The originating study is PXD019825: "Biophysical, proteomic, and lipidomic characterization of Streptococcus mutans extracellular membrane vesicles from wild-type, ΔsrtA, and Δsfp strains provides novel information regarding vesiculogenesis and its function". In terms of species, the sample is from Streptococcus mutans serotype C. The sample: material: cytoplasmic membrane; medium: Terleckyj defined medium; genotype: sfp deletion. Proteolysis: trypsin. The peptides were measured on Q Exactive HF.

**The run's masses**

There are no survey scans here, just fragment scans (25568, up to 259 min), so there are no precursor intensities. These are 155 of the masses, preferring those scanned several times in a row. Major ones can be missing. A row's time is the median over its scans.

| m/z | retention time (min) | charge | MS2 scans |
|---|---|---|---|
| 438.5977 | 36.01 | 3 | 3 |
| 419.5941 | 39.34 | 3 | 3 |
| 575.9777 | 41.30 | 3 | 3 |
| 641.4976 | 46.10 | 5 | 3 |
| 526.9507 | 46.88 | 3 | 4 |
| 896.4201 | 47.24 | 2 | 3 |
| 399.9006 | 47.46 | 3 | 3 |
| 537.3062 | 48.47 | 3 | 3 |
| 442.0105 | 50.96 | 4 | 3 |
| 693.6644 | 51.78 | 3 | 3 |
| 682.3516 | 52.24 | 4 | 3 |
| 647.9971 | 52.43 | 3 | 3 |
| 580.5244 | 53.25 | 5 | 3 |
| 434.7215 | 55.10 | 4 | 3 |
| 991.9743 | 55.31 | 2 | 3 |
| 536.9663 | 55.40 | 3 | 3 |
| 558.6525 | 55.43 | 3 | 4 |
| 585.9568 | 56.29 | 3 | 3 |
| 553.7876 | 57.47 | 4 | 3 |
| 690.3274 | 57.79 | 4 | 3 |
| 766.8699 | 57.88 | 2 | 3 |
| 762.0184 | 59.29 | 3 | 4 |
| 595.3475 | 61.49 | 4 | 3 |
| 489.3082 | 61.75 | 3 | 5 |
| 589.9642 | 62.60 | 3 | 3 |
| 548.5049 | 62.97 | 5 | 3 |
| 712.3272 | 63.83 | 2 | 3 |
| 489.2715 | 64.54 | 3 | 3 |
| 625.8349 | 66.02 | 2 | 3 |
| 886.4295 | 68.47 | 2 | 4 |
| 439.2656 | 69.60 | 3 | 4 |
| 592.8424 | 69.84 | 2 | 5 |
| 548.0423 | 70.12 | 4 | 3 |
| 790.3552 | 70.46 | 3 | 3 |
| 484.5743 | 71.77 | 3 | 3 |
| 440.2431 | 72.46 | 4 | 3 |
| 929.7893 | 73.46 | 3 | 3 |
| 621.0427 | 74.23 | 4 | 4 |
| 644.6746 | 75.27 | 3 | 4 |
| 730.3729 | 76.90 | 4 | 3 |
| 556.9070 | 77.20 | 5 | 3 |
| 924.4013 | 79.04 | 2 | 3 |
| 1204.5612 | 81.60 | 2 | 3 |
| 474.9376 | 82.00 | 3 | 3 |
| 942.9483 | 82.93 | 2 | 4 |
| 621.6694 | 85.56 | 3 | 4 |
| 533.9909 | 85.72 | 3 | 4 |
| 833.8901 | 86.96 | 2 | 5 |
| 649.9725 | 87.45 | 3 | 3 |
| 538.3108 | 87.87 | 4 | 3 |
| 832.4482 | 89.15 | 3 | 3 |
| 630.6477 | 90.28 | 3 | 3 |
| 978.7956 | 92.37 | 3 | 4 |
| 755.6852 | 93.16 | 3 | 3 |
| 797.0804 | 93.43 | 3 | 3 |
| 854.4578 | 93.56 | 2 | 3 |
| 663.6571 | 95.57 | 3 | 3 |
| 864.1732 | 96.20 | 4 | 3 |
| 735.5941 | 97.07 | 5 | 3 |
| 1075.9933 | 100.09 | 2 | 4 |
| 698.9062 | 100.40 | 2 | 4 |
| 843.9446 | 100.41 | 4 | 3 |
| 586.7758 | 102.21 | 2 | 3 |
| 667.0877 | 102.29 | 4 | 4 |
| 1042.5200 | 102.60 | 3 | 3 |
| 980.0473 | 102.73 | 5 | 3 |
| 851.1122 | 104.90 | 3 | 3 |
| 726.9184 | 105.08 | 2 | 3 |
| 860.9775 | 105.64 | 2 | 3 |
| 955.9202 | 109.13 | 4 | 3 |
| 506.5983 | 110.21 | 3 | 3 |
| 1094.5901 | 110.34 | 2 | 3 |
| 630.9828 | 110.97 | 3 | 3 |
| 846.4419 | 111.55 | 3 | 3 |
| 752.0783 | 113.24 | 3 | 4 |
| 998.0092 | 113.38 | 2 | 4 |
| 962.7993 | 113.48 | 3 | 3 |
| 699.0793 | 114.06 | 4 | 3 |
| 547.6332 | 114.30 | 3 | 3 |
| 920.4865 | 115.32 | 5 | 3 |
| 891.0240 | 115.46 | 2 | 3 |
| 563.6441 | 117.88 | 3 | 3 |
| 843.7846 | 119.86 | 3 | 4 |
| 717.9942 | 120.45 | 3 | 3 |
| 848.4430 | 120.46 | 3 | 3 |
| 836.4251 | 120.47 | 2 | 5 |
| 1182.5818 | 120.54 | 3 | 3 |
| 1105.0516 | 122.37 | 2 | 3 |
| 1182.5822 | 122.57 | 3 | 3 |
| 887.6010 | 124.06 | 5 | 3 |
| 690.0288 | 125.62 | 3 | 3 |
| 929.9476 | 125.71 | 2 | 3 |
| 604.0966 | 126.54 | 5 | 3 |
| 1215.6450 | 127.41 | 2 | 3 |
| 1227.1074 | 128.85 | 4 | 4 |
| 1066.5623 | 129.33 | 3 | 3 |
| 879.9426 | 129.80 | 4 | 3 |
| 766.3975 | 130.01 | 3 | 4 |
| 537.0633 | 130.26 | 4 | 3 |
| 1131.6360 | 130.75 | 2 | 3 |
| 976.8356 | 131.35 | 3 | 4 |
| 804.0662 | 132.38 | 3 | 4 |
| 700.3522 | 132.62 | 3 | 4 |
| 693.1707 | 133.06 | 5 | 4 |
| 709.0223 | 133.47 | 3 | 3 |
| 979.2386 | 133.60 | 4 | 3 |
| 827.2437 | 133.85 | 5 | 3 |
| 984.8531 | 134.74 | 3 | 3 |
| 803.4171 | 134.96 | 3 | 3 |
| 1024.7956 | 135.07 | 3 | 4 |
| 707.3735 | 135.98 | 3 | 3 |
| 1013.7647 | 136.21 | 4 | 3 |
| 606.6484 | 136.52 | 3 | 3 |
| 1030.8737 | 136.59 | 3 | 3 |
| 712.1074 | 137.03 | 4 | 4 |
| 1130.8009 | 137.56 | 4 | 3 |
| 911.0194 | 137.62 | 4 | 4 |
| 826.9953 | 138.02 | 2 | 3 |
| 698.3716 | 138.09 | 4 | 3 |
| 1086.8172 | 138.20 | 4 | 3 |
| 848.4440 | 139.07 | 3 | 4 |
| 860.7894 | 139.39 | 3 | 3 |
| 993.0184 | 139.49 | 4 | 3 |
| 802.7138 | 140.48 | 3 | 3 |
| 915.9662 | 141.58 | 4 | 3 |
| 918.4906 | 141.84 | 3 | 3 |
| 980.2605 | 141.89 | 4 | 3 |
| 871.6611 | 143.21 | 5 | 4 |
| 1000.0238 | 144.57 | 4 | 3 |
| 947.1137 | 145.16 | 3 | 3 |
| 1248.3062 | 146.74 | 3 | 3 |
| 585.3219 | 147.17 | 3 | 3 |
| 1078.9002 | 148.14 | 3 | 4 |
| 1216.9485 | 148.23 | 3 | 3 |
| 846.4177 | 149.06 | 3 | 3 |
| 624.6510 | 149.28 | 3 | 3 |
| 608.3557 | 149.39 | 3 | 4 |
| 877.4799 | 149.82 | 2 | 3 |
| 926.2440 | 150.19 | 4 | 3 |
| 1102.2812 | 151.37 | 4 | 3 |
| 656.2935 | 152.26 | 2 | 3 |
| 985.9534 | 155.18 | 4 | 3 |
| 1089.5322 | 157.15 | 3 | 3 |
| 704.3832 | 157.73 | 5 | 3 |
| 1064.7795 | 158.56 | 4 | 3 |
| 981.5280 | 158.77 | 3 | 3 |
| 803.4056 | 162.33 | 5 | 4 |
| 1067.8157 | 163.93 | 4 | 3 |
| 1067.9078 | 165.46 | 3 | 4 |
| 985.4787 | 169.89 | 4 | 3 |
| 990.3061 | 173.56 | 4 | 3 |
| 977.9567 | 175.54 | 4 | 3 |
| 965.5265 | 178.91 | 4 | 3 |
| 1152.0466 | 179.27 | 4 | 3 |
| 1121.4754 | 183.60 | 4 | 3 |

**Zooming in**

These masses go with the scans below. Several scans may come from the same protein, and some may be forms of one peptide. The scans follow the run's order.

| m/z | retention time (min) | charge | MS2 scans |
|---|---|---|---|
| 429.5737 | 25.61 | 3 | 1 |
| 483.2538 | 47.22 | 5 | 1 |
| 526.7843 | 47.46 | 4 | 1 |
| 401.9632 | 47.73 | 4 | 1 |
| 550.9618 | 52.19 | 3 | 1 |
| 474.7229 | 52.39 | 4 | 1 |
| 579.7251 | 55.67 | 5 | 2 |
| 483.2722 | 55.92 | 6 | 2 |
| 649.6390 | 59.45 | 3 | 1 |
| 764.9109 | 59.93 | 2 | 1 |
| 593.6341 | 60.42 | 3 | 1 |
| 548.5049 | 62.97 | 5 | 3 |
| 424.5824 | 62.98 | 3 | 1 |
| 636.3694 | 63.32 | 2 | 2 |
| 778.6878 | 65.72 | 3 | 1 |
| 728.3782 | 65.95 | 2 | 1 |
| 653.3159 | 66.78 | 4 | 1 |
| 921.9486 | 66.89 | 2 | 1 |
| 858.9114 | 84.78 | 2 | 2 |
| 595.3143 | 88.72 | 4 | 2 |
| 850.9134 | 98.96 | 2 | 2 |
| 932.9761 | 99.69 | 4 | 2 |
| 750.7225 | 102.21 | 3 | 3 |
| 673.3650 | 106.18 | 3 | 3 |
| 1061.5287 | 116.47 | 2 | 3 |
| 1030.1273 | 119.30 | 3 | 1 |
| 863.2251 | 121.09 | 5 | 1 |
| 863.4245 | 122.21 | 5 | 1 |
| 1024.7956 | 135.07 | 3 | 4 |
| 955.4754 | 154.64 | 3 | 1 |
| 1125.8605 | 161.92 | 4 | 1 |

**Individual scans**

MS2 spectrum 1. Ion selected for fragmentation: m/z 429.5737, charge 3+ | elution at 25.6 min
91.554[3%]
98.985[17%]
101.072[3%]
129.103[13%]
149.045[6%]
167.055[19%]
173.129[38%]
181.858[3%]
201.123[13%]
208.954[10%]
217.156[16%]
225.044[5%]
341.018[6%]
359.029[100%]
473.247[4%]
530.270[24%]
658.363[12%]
Fragment ions:
473.247  y5
530.270  y6
658.363  y7
201.123  b2
173.129  a2
Candidate peptides:
1. TVEVTVKGPGSGR (90%)
From: Small ribosomal subunit protein uS11 (rpsK, P59378)

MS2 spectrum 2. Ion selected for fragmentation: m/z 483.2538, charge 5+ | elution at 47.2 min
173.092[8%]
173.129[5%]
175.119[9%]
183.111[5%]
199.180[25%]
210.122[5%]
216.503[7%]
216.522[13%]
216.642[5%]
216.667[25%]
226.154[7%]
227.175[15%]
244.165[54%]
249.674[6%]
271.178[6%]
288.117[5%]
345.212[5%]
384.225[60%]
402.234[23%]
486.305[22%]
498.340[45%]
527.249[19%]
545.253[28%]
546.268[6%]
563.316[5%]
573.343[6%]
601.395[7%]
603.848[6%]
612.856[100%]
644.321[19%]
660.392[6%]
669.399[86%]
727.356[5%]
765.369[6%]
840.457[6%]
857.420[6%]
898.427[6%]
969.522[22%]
Fragment ions: no ion series assigned
Candidate peptides: no confident match

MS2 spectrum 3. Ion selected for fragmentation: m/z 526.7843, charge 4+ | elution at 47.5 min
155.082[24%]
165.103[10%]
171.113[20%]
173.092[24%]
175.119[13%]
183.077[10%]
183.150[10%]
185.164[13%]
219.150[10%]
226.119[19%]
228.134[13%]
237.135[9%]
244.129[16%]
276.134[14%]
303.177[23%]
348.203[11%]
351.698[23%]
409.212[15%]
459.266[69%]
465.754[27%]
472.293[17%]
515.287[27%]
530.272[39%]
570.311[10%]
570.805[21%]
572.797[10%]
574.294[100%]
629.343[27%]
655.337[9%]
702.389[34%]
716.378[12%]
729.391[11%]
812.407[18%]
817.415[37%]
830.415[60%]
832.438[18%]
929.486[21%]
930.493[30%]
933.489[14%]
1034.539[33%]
Fragment ions:
175.119  y1
303.177  y3
459.266  y5
574.294  y6
702.389  y7
351.698  y7²⁺
817.415  y8
409.212  y8²⁺
930.493  y9
465.754  y9²⁺
515.287  y10²⁺
729.391  y14²⁺
570.311  y11-H2O²⁺
570.805  y11-NH3²⁺
183.077  b2-H2O
530.272  b5-H2O
629.343  b6-H2O
716.378  b7-H2O
830.415  b8-H2O
929.486  b9-H2O
173.092  a2
171.113  int. VA
228.134  int. VQ
237.135  int. HV
244.129  int. DK
348.203  int. PIH
Candidate peptides:
1. EAPIHVSNVQVLDKN[Deamidated]GVAGR (90%)
From: Large ribosomal subunit protein uL24 (rplX, Q8DS24)

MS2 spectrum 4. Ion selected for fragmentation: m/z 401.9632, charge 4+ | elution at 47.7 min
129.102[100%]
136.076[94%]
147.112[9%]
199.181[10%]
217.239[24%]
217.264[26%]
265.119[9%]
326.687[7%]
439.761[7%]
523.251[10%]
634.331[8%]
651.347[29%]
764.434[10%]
Fragment ions:
147.112  y1
523.251  y4
651.347  y5
764.434  y6
129.102  y1-H2O
634.331  y5-NH3
136.076  imm(Y)
Candidate peptides:
1. GSKYEYLIKDFNK (90%)
From: ABC transporter substrate-binding protein/permease (IGS65_004085, A0AAX1K5A2)

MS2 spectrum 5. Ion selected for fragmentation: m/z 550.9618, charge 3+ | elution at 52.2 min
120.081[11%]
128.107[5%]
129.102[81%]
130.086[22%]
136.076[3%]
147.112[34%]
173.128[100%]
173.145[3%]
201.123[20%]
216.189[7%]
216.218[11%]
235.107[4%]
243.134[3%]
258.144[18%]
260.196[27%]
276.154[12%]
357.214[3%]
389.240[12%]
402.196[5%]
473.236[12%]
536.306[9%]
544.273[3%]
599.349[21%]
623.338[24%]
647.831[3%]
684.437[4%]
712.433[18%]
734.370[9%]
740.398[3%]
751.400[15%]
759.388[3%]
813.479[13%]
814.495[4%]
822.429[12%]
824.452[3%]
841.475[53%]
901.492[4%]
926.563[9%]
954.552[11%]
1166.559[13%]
Fragment ions:
147.112  y1
276.154  y2
389.240  y3
536.306  y4
623.338  y5
751.400  y6
822.429  y7
1166.559  y11
647.831  y12²⁺
201.123  b2
258.144  b3
357.214  b4
129.102  y1-H2O
130.086  y1-NH3
734.370  y6-NH3
740.398  b8-H2O
173.128  a2
235.107  int. SF
243.134  int. LE
402.196  int. KN[Deamidated]GT
120.081  imm(F)
Candidate peptides:
1. TVGVKN[Deamidated]GTAAQSFLEK (90%)
From: ABC transporter substrate-binding protein/permease (IGS65_004085, A0AAX1K5A2)

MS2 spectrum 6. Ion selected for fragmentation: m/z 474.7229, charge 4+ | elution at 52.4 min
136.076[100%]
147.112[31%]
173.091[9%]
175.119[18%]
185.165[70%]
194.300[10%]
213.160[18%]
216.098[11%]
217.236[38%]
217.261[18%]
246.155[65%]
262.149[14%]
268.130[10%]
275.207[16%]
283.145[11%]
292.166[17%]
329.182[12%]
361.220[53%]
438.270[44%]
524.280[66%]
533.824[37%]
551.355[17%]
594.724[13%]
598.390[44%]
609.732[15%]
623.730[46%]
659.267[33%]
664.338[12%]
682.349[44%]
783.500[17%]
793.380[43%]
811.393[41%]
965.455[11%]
Fragment ions: no ion series assigned
Candidate peptides: not identified

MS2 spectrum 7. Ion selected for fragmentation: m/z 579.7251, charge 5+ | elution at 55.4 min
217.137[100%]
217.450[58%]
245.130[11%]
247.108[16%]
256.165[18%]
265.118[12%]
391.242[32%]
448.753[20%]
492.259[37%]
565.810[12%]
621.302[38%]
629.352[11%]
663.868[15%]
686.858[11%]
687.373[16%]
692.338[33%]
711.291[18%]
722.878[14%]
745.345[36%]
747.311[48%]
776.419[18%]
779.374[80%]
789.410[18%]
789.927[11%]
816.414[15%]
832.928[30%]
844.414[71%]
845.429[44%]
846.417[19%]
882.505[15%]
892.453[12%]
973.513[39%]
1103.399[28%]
Fragment ions:
391.242  y7²⁺
448.753  y8²⁺
565.810  y10²⁺
663.868  y12²⁺
776.419  y21³⁺
256.165  b3
Candidate peptides:
1. ALAAAGLEVTSIRDVTPVPHN[Deamidated]GARPPKR (60%)
2. other (40%)
From: Small ribosomal subunit protein uS11 (rpsK, P59378), if the peptide is right

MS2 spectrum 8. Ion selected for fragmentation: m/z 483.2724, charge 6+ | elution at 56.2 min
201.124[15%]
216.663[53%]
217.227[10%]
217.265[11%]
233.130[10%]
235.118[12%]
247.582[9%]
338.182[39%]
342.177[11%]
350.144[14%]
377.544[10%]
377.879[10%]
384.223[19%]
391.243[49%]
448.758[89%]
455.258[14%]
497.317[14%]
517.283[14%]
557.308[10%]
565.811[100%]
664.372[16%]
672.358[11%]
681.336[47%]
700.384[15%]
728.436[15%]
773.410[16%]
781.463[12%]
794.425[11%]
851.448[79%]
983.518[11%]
Fragment ions:
497.317  y4
391.243  y7²⁺
448.758  y8²⁺
517.283  y9²⁺
565.811  y10²⁺
377.544  y10³⁺
700.384  y19³⁺
455.258  b6
201.124  int. VT
235.118  int. PH
350.144  int. PHN[Deamidated]
377.879  y10³⁺ isotope
Candidate peptides:
1. ALAAAGLEVTSIRDVTPVPHN[Deamidated]GARPPKR (85%)
2. other (15%)
From: Small ribosomal subunit protein uS11 (rpsK, P59378)

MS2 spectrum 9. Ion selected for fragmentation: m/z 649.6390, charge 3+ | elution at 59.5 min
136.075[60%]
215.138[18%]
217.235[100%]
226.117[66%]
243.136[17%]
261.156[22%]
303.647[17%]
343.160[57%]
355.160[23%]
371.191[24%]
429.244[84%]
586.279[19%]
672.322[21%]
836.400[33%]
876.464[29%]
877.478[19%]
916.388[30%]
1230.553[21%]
Fragment ions:
261.156  y2
586.279  y5
916.388  y8
1230.553  y12
343.160  b3
Candidate peptides:
1. INDIFNGSGITNDMGHNK (90%)
From: Phosphopentomutase (deoB, Q8DTU0)

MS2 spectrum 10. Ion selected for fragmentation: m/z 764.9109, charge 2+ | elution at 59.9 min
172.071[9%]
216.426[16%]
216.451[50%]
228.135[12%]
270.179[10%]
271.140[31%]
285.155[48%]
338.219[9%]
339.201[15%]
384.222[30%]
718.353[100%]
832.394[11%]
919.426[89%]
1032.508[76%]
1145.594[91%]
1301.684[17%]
Fragment ions:
718.353  y6
832.394  y7
919.426  y8
1032.508  y9
1145.594  y10
1301.684  y12
228.135  b2
285.155  b3
384.222  b4
172.071  int. NG
270.179  int. GVL
271.140  int. NGV
Candidate peptides:
1. INGVLISNPPYGER (99%)
From: THUMP domain-containing protein (SMU_472, Q8DVL0)

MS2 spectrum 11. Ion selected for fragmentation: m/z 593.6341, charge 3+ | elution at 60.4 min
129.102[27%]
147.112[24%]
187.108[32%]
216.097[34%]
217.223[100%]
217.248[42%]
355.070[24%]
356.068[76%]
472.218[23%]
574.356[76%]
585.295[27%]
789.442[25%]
Fragment ions:
147.112  y1
574.356  y6
789.442  y8
216.097  b2
472.218  b4
585.295  b5
129.102  y1-H2O
187.108  int. SV
Candidate peptides:
1. SQQQLFEESQGASVLK (90%)
From: Extracellular solute-binding protein (IGS65_008825, A0AAX1K1Z1)

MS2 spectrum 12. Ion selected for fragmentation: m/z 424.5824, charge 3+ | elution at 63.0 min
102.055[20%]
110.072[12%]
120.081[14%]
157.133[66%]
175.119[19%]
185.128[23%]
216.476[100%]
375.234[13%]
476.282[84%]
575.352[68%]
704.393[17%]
Fragment ions:
175.119  y1
375.234  y3
476.282  y4
575.352  y5
704.393  y6
185.128  b2
157.133  a2
102.055  imm(E)
Candidate peptides:
1. ALAAAGLEVTSIR (99%)
From: Small ribosomal subunit protein uS11 (rpsK, P59378)

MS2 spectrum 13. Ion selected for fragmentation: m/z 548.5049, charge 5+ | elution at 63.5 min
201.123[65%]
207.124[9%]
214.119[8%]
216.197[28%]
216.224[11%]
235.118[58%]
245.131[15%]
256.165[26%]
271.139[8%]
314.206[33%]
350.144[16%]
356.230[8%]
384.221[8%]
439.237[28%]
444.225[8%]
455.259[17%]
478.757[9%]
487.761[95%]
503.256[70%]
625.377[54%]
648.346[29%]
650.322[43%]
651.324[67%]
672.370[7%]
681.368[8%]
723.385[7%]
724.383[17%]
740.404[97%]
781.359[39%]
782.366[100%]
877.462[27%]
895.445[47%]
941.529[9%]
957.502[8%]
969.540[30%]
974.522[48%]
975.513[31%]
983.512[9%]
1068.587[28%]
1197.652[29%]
Relative to scan 8, this peptide measures about 156.10 Da lighter. Recurring here: scan 8's b6. Shifted by that mass, divided by the ion's charge: that scan's y9²⁺ to 439.237 (y8²⁺ here), y10²⁺ to 487.761 (y9²⁺ here), y19³⁺ to 648.346 (y18³⁺ here).
Fragment ions:
625.377  y6
740.404  y7
877.462  y8
439.237  y8²⁺
974.522  y9
487.761  y9²⁺
648.346  y18³⁺
681.368  y19³⁺
256.165  b3
455.259  b6
724.383  b22³⁺
723.385  y7-NH3
957.502  y9-NH3
1197.652  y23-H2O²⁺
214.119  int. AAA
271.139  int. AAAG
350.144  int. PHN[Deamidated]
Candidate peptides:
1. ALAAAGLEVTSIRDVTPVPHN[Deamidated]GARPPK (90%)
From: Small ribosomal subunit protein uS11 (rpsK, P59378)

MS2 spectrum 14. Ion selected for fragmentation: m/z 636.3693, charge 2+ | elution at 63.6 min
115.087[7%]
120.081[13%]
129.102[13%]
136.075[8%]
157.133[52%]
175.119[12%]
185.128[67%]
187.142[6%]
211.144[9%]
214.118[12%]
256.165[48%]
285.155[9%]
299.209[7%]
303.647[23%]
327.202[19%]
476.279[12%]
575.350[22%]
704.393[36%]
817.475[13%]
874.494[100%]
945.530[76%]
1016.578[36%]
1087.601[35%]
The same neutral mass as scan 12, in a different charge state. The peaks in common include that scan's b2, y1, y4, y5 and y6.
Fragment ions:
175.119  y1
476.279  y4
575.350  y5
704.393  y6
817.475  y7
874.494  y8
945.530  y9
1016.578  y10
1087.601  y11
185.128  b2
256.165  b3
327.202  b4
157.133  a2
299.209  a4
214.118  int. AAA
Candidate peptides:
1. ALAAAGLEVTSIR (99%)
From: Small ribosomal subunit protein uS11 (rpsK, P59378)

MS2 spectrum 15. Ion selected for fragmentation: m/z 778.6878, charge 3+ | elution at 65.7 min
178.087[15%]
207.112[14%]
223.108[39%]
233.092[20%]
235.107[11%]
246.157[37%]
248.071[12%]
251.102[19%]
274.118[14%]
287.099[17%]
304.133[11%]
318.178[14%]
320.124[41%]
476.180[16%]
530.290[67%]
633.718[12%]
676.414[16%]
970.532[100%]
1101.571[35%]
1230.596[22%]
Fragment ions:
530.290  y5
970.532  y9
1101.571  y10
1230.596  y11
251.102  b2
233.092  b2-H2O
320.124  b3-H2O
223.108  a2
207.112  int. SF-CO
235.107  int. SF
248.071  int. SC[Carbamidomethyl]
274.118  int. SW
476.180  int. SC[Carbamidomethyl]VE
Candidate peptides:
1. YSSFSWSC[Carbamidomethyl]VEMPSQKPNTAK (90%)
From: Extracellular solute-binding protein (IGS65_008825, A0AAX1K1Z1)

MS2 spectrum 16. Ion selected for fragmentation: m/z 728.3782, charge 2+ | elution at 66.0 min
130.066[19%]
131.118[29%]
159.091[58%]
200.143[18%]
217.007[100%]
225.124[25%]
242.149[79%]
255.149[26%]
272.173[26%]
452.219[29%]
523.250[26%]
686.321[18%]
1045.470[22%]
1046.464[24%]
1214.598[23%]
Fragment ions:
452.219  y4
523.250  y5
686.321  y6
1214.598  y11
242.149  b2
225.124  b2-NH3
Candidate peptides:
1. IQINTSLYAMSSK (90%)
From: Extracellular solute-binding protein (IGS65_008825, A0AAX1K1Z1)

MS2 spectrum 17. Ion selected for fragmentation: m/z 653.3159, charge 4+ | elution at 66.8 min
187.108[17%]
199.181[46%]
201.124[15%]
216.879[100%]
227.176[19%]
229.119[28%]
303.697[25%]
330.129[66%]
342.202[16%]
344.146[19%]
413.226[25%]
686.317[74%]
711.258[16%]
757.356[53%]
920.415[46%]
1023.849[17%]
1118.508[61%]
Fragment ions:
413.226  y3
686.317  y6
757.356  y7
920.415  y8
1118.508  y10
330.129  b3
187.108  a2
199.181  int. LL-CO
201.124  int. DL-CO
227.176  int. LL
229.119  int. DL
342.202  int. DLL
344.146  int. DDL
Candidate peptides:
1. VDDLLLITADHGNDPTYAGTDHTR (90%)
From: Phosphopentomutase (deoB, Q8DTU0)

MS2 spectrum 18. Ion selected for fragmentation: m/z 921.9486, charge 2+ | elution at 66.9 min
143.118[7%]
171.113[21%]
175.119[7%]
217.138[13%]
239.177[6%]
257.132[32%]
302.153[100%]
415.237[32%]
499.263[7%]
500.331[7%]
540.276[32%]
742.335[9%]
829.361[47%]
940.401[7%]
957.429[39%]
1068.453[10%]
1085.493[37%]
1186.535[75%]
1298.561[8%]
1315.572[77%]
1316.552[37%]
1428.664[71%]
Fragment ions:
175.119  y1
540.276  y4
742.335  y6
829.361  y7
957.429  y8
1085.493  y9
1186.535  y10
1315.572  y11
1428.664  y12
171.113  b2
302.153  b3
415.237  b4
940.401  y8-NH3
1068.453  y9-NH3
1298.561  y11-NH3
143.118  a2
Candidate peptides:
1. GIMILETQQSSDTTYR (99%)
From: Mannose-6-phosphate isomerase (pmi, Q59935)

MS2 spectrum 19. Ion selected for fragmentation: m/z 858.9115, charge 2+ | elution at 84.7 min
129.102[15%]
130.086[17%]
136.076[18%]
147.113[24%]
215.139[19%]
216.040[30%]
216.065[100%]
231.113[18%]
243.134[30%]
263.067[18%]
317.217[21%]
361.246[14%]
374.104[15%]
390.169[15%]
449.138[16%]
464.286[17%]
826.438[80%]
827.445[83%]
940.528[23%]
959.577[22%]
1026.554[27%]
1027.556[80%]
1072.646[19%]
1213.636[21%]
Fragment ions:
147.113  y1
317.217  y3
464.286  y4
826.438  y8
1026.554  y10
243.134  b2
390.169  b3
129.102  y1-H2O
130.086  y1-NH3
215.139  a2
827.445  y8 isotope
Candidate peptides:
1. IEM[Oxidation]DGESIGSFAFAVK (90%)
From: ABC transporter substrate-binding protein/permease (IGS65_004085, A0AAX1K5A2)

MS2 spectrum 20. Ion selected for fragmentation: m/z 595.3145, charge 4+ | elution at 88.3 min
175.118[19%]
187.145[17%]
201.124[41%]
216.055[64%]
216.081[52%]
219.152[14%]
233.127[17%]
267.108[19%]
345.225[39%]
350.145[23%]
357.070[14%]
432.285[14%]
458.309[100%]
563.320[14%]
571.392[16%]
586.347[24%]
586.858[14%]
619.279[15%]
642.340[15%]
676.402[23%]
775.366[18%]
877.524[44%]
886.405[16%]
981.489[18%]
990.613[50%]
Fragment ions:
175.118  y1
345.225  y3
458.309  y4
571.392  y5
981.489  b8
642.340  y11-NH3²⁺
Candidate peptides:
1. KKIFDFSDPYYTSNTLLAVR (90%)
From: ABC transporter substrate-binding protein/permease (IGS65_004085, A0AAX1K5A2)

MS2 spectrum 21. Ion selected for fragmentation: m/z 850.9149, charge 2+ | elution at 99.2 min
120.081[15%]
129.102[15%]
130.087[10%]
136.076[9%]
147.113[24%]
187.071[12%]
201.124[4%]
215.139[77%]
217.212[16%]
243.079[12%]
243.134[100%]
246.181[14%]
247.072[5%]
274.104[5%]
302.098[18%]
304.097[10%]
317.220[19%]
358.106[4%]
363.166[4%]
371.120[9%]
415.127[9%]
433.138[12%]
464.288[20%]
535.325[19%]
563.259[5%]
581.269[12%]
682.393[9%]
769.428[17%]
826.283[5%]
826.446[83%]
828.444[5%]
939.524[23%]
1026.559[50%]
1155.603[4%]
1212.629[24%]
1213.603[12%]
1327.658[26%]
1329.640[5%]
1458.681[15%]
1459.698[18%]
Relative to scan 19, this peptide measures about 15.99 Da lighter. The peaks in common include scan 19's b2, y1, y3, y4, y8 and y10.
Fragment ions:
147.113  y1
246.181  y2
317.220  y3
464.288  y4
535.325  y5
682.393  y6
769.428  y7
826.446  y8
939.524  y9
1026.559  y10
1155.603  y11
1212.629  y12
1327.658  y13
1458.681  y14
243.134  b2
129.102  y1-H2O
130.087  y1-NH3
215.139  a2
187.071  int. GE
201.124  int. SI
247.072  int. MD
274.104  int. GES
302.098  int. DGE
304.097  int. MDG
363.166  int. GSFA
433.138  int. EMDG
120.081  imm(F)
Candidate peptides:
1. IEMDGESIGSFAFAVK (99%)
From: ABC transporter substrate-binding protein/permease (IGS65_004085, A0AAX1K5A2)

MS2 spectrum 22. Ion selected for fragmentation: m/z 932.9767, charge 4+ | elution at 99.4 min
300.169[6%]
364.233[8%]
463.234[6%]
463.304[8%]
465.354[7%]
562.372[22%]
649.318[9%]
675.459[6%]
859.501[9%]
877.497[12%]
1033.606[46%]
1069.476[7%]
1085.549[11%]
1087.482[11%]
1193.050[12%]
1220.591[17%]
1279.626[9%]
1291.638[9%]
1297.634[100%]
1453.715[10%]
Fragment ions:
1085.549  y11
1297.634  y13
649.318  y13²⁺
1453.715  y15
364.233  b3
463.304  b4
562.372  b5
675.459  b6
877.497  b8
1033.606  b10
1279.626  y13-H2O
859.501  b8-H2O
Candidate peptides:
1. IHLVVLDSVGIGAAPDANNFSNAGVPDGASDTLGHISK (60%)
2. other (40%)
From: Phosphopentomutase (deoB, Q8DTU0), if the peptide is right

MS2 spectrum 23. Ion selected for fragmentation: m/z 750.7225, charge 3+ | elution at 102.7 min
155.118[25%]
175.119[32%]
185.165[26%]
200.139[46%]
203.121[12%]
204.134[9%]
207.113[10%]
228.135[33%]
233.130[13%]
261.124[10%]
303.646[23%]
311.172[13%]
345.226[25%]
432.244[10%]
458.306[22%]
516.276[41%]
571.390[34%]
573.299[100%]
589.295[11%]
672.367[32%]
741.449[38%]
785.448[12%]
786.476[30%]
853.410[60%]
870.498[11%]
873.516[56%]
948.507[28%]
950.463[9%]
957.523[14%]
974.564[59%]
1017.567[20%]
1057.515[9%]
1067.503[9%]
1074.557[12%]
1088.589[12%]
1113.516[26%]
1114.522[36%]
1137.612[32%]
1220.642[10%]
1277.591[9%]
Against scan 20, this peptide measures about 128.08 Da lighter. Shared peaks include that scan's y1, y3, y4 and y5. Moved by the same mass: scan 20's b8 to 853.410 (b7 here).
Fragment ions:
175.119  y1
345.226  y3
458.306  y4
571.390  y5
786.476  y7
873.516  y8
974.564  y9
1137.612  y10
853.410  b7
950.463  b8
1113.516  b9
957.523  y9-NH3
1114.522  b9 isotope
Candidate peptides:
1. KIFDFSDPYYTSNTLLAVR (99%)
From: ABC transporter substrate-binding protein/permease (IGS65_004085, A0AAX1K5A2)
Looks chimeric with: NITISVNQGEFVYLVGPSGAGK (3+, m/z 750.73): y2 204.134, b2 228.135, y6 516.276, y7 573.299, y8 672.367, y9 785.448

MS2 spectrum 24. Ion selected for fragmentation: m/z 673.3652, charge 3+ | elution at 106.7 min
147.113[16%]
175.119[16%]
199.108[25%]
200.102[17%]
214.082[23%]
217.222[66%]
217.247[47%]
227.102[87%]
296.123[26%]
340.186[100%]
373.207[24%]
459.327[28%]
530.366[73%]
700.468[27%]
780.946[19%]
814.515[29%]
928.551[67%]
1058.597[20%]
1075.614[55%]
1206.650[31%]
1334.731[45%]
Fragment ions:
147.113  y1
459.327  y4
530.366  y5
700.468  y7
814.515  y8
928.551  y9
1075.614  y10
1206.650  y11
1334.731  y12
780.946  y14²⁺
1058.597  y10-NH3
214.082  b3-H2O
199.108  int. PE-CO
227.102  int. PE
340.186  int. PEL
Candidate peptides:
1. GSSPELIQMFNNGLAALKK (99%)
From: ABC transporter substrate-binding protein/permease (IGS65_004085, A0AAX1K5A2)

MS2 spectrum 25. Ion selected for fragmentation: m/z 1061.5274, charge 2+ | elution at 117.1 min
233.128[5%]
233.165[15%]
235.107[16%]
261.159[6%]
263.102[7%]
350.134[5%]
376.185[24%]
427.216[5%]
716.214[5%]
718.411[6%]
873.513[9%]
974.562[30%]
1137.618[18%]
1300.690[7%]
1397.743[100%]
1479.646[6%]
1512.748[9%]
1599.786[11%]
Against scan 23, this peptide measures about 128.11 Da lighter. Recurring here: that scan's y8, y9 and y10.
Fragment ions:
873.513  y8
974.562  y9
1137.618  y10
1300.690  y11
1397.743  y12
1512.748  y13
1599.786  y14
261.159  b2
376.185  b3
233.165  a2
235.107  int. FS
263.102  int. FD
350.134  int. DFS
Candidate peptides:
1. IFDFSDPYYTSNTLLAVR (99%)
From: ABC transporter substrate-binding protein/permease (IGS65_004085, A0AAX1K5A2)

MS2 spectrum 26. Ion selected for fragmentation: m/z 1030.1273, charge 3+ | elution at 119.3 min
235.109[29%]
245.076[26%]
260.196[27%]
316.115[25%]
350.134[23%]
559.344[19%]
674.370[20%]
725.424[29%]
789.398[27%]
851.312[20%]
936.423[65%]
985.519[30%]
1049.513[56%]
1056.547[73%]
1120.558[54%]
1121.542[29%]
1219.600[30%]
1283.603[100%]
Fragment ions:
260.196  y2
559.344  y5
674.370  y6
789.398  y7
936.423  y8
1049.513  y9
1120.558  y10
1283.603  y11
235.109  b2
350.134  b3
985.519  y9-CH4SO
851.312  b8-H2O
245.076  int. DE
316.115  int. DEA
Candidate peptides:
1. SFDEASTMYDSLNSGSIYALM[Oxidation]DDEAVLK (90%)
From: ABC transporter substrate-binding protein/permease (IGS65_004085, A0AAX1K5A2)

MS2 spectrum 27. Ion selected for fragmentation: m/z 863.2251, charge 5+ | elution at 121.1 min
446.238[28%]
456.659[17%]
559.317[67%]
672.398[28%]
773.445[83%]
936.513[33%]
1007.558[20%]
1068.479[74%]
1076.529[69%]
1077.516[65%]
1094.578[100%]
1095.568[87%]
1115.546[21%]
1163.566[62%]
Fragment ions:
446.238  y4
559.317  y5
672.398  y6
773.445  y7
936.513  y8
1094.578  y10
Candidate peptides:
1. ADAIVHYAAESHNDNSLKDPSPFIYTNFVGTYTLLEAAR via the M+1 peak (40%)
2. ADAIVHYAAESHNDNSLKDPSPFIYTN[Deamidated]FVGTYTLLEAAR (10%)
3. ADAIVHYAAESHN[Deamidated]DNSLKDPSPFIYTNFVGTYTLLEAAR (5%)
4. ADAIVHYAAESHNDN[Deamidated]SLKDPSPFIYTNFVGTYTLLEAAR (5%)
5. other (40%)
Either deamidation, or the instrument picked a heavier isotope.
From: a variant or close relative of dTDP-glucose 4,6-dehydratase (rmlB, P95780), if the peptide is right

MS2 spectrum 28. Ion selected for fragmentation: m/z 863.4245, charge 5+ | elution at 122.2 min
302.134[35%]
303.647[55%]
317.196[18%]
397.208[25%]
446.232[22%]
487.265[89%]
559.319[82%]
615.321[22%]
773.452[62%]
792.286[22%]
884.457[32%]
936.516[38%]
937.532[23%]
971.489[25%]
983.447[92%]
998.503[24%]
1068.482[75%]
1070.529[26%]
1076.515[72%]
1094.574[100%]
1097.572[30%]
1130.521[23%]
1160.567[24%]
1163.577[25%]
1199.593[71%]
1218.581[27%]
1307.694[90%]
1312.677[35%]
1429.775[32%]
Fragment ions:
317.196  y3
446.232  y4
559.319  y5
773.452  y7
936.516  y8
1094.574  y10
Candidate peptides:
1. ADAIVHYAAESHNDNSLKDPSPFIYTNFVGTYTLLEAAR via the M+2 peak (20%)
2. ADAIVHYAAESHNDNSLKDPSPFIYTN[Deamidated]FVGTYTLLEAAR via the M+1 peak (15%)
3. ADAIVHYAAESHN[Deamidated]DNSLKDPSPFIYTNFVGTYTLLEAAR via the M+1 peak (10%)
4. ADAIVHYAAESHNDN[Deamidated]SLKDPSPFIYTNFVGTYTLLEAAR via the M+1 peak (10%)
5. other (45%)
Either deamidation, or the instrument picked a heavier isotope.
From: a variant or close relative of dTDP-glucose 4,6-dehydratase (rmlB, P95780), if the peptide is right

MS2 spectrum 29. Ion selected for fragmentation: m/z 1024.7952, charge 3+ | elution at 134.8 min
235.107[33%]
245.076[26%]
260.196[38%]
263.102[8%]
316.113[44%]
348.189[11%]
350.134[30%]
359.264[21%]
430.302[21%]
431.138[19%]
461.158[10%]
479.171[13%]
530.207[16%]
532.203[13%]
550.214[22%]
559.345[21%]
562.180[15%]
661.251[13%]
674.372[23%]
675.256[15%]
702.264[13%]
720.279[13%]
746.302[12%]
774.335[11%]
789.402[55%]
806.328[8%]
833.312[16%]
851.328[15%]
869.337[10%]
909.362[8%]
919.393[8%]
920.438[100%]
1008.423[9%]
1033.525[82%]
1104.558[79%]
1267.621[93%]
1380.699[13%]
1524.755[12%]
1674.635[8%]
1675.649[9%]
Against scan 26, this peptide measures about 16.00 Da lighter. Recurring here: scan 26's b2, b3, y2, y5, y6 and y7. Shifted by that mass: scan 26's y8 to 920.438, y9 to 1033.525, y10 to 1104.558, y11 to 1267.621.
Fragment ions:
260.196  y2
359.264  y3
430.302  y4
559.345  y5
674.372  y6
789.402  y7
920.438  y8
1033.525  y9
1104.558  y10
1267.621  y11
1380.699  y12
1524.755  y14
235.107  b2
350.134  b3
550.214  b5
869.337  b8
532.203  b5-H2O
720.279  b7-H2O
851.328  b8-H2O
1675.649  b16-NH3
245.076  int. DE
263.102  int. FD
316.113  int. DEA
348.189  int. IYA
431.138  int. DDEA
Candidate peptides:
1. SFDEASTMYDSLNSGSIYALMDDEAVLK (99%)
From: ABC transporter substrate-binding protein/permease (IGS65_004085, A0AAX1K5A2)

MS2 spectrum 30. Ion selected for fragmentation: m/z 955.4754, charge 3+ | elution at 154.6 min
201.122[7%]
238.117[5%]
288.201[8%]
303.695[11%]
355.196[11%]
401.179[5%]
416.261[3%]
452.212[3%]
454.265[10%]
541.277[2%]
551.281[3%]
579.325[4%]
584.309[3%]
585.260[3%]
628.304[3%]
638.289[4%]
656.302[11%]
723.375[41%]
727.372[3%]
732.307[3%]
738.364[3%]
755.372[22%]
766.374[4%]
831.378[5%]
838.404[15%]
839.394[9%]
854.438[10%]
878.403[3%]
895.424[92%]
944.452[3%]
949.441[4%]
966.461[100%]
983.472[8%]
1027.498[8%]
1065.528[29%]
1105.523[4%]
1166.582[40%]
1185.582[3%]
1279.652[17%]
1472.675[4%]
Fragment ions: no ion series assigned
Candidate peptides: unknown

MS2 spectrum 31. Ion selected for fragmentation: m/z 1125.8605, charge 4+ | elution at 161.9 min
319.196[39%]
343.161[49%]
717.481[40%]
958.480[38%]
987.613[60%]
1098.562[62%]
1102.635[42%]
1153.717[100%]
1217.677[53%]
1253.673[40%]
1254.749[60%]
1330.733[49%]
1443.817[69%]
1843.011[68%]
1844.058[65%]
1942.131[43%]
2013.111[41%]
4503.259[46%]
Fragment ions: no ion series assigned
Candidate peptides: not identified

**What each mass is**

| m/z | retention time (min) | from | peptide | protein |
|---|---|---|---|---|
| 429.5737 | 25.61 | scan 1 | TVEVTVKGPGSGR | rpsK |
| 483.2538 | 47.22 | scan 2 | unknown | - |
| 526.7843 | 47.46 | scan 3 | EAPIHVSNVQVLDKN[Deamidated]GVAGR | rplX |
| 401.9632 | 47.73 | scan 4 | GSKYEYLIKDFNK | ABC transporter substrate-binding protein/permease (A0AAX1K5A2) |
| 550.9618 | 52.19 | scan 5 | TVGVKN[Deamidated]GTAAQSFLEK | ABC transporter substrate-binding protein/permease (A0AAX1K5A2) |
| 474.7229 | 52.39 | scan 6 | unknown | - |
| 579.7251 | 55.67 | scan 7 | ALAAAGLEVTSIRDVTPVPHN[Deamidated]GARPPKR (uncertain) | rpsK, if the peptide is right |
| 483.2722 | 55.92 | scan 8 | ALAAAGLEVTSIRDVTPVPHN[Deamidated]GARPPKR | rpsK |
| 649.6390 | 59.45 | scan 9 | INDIFNGSGITNDMGHNK | deoB |
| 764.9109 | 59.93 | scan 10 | INGVLISNPPYGER | THUMP domain-containing protein (Q8DVL0) |
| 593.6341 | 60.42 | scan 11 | SQQQLFEESQGASVLK | Extracellular solute-binding protein (A0AAX1K1Z1) |
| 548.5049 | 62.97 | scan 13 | ALAAAGLEVTSIRDVTPVPHN[Deamidated]GARPPK | rpsK |
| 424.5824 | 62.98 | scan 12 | ALAAAGLEVTSIR | rpsK |
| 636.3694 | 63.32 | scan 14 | ALAAAGLEVTSIR | rpsK |
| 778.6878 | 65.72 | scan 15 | YSSFSWSC[Carbamidomethyl]VEMPSQKPNTAK | Extracellular solute-binding protein (A0AAX1K1Z1) |
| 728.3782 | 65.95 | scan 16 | IQINTSLYAMSSK | Extracellular solute-binding protein (A0AAX1K1Z1) |
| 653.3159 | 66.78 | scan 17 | VDDLLLITADHGNDPTYAGTDHTR | deoB |
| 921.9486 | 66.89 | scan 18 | GIMILETQQSSDTTYR | pmi |
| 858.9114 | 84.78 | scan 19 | IEM[Oxidation]DGESIGSFAFAVK | ABC transporter substrate-binding protein/permease (A0AAX1K5A2) |
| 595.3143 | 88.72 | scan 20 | KKIFDFSDPYYTSNTLLAVR | ABC transporter substrate-binding protein/permease (A0AAX1K5A2) |
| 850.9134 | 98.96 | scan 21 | IEMDGESIGSFAFAVK | ABC transporter substrate-binding protein/permease (A0AAX1K5A2) |
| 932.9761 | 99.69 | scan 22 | IHLVVLDSVGIGAAPDANNFSNAGVPDGASDTLGHISK (uncertain) | deoB, if the peptide is right |
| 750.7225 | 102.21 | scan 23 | KIFDFSDPYYTSNTLLAVR | ABC transporter substrate-binding protein/permease (A0AAX1K5A2) |
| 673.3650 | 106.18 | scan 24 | GSSPELIQMFNNGLAALKK | ABC transporter substrate-binding protein/permease (A0AAX1K5A2) |
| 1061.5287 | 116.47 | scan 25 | IFDFSDPYYTSNTLLAVR | ABC transporter substrate-binding protein/permease (A0AAX1K5A2) |
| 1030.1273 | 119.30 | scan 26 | SFDEASTMYDSLNSGSIYALM[Oxidation]DDEAVLK | ABC transporter substrate-binding protein/permease (A0AAX1K5A2) |
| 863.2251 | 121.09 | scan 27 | ADAIVHYAAESHNDNSLKDPSPFIYTNFVGTYTLLEAAR via the M+1 peak (only a guess) | a variant or close relative of rmlB, if the peptide is right |
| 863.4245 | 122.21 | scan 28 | ADAIVHYAAESHNDNSLKDPSPFIYTNFVGTYTLLEAAR via the M+2 peak (only a guess) | a variant or close relative of rmlB, if the peptide is right |
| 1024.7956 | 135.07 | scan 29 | SFDEASTMYDSLNSGSIYALMDDEAVLK | ABC transporter substrate-binding protein/permease (A0AAX1K5A2) |
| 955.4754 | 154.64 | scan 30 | unknown | - |
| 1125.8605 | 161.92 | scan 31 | unknown | - |

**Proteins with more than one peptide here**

- Scans 1, 8, 12, 13 and 14: 4 peptides of Small ribosomal subunit protein uS11 (rpsK, P59378). These scans cover residues 79-91 and 97-124 of its 127 residues. Scan 7 may belong here too.
- Scans 4, 5, 19, 20, 21, 23, 24, 25, 26 and 29: 8 peptides of ABC transporter substrate-binding protein/permease (IGS65_004085, A0AAX1K5A2). These scans cover residues 134-149, 198-213, 215-227, 347-366, 407-434 and 462-480 of its 728 residues.
- Scans 9 and 17: 2 peptides of Phosphopentomutase (deoB, Q8DTU0). These scans cover residues 250-267 and 330-353 of its 403 residues. Scan 22 may belong here too.
- Scans 11, 15 and 16: 3 peptides of Extracellular solute-binding protein (IGS65_008825, A0AAX1K1Z1). These scans cover residues 289-321 and 341-356 of its 435 residues.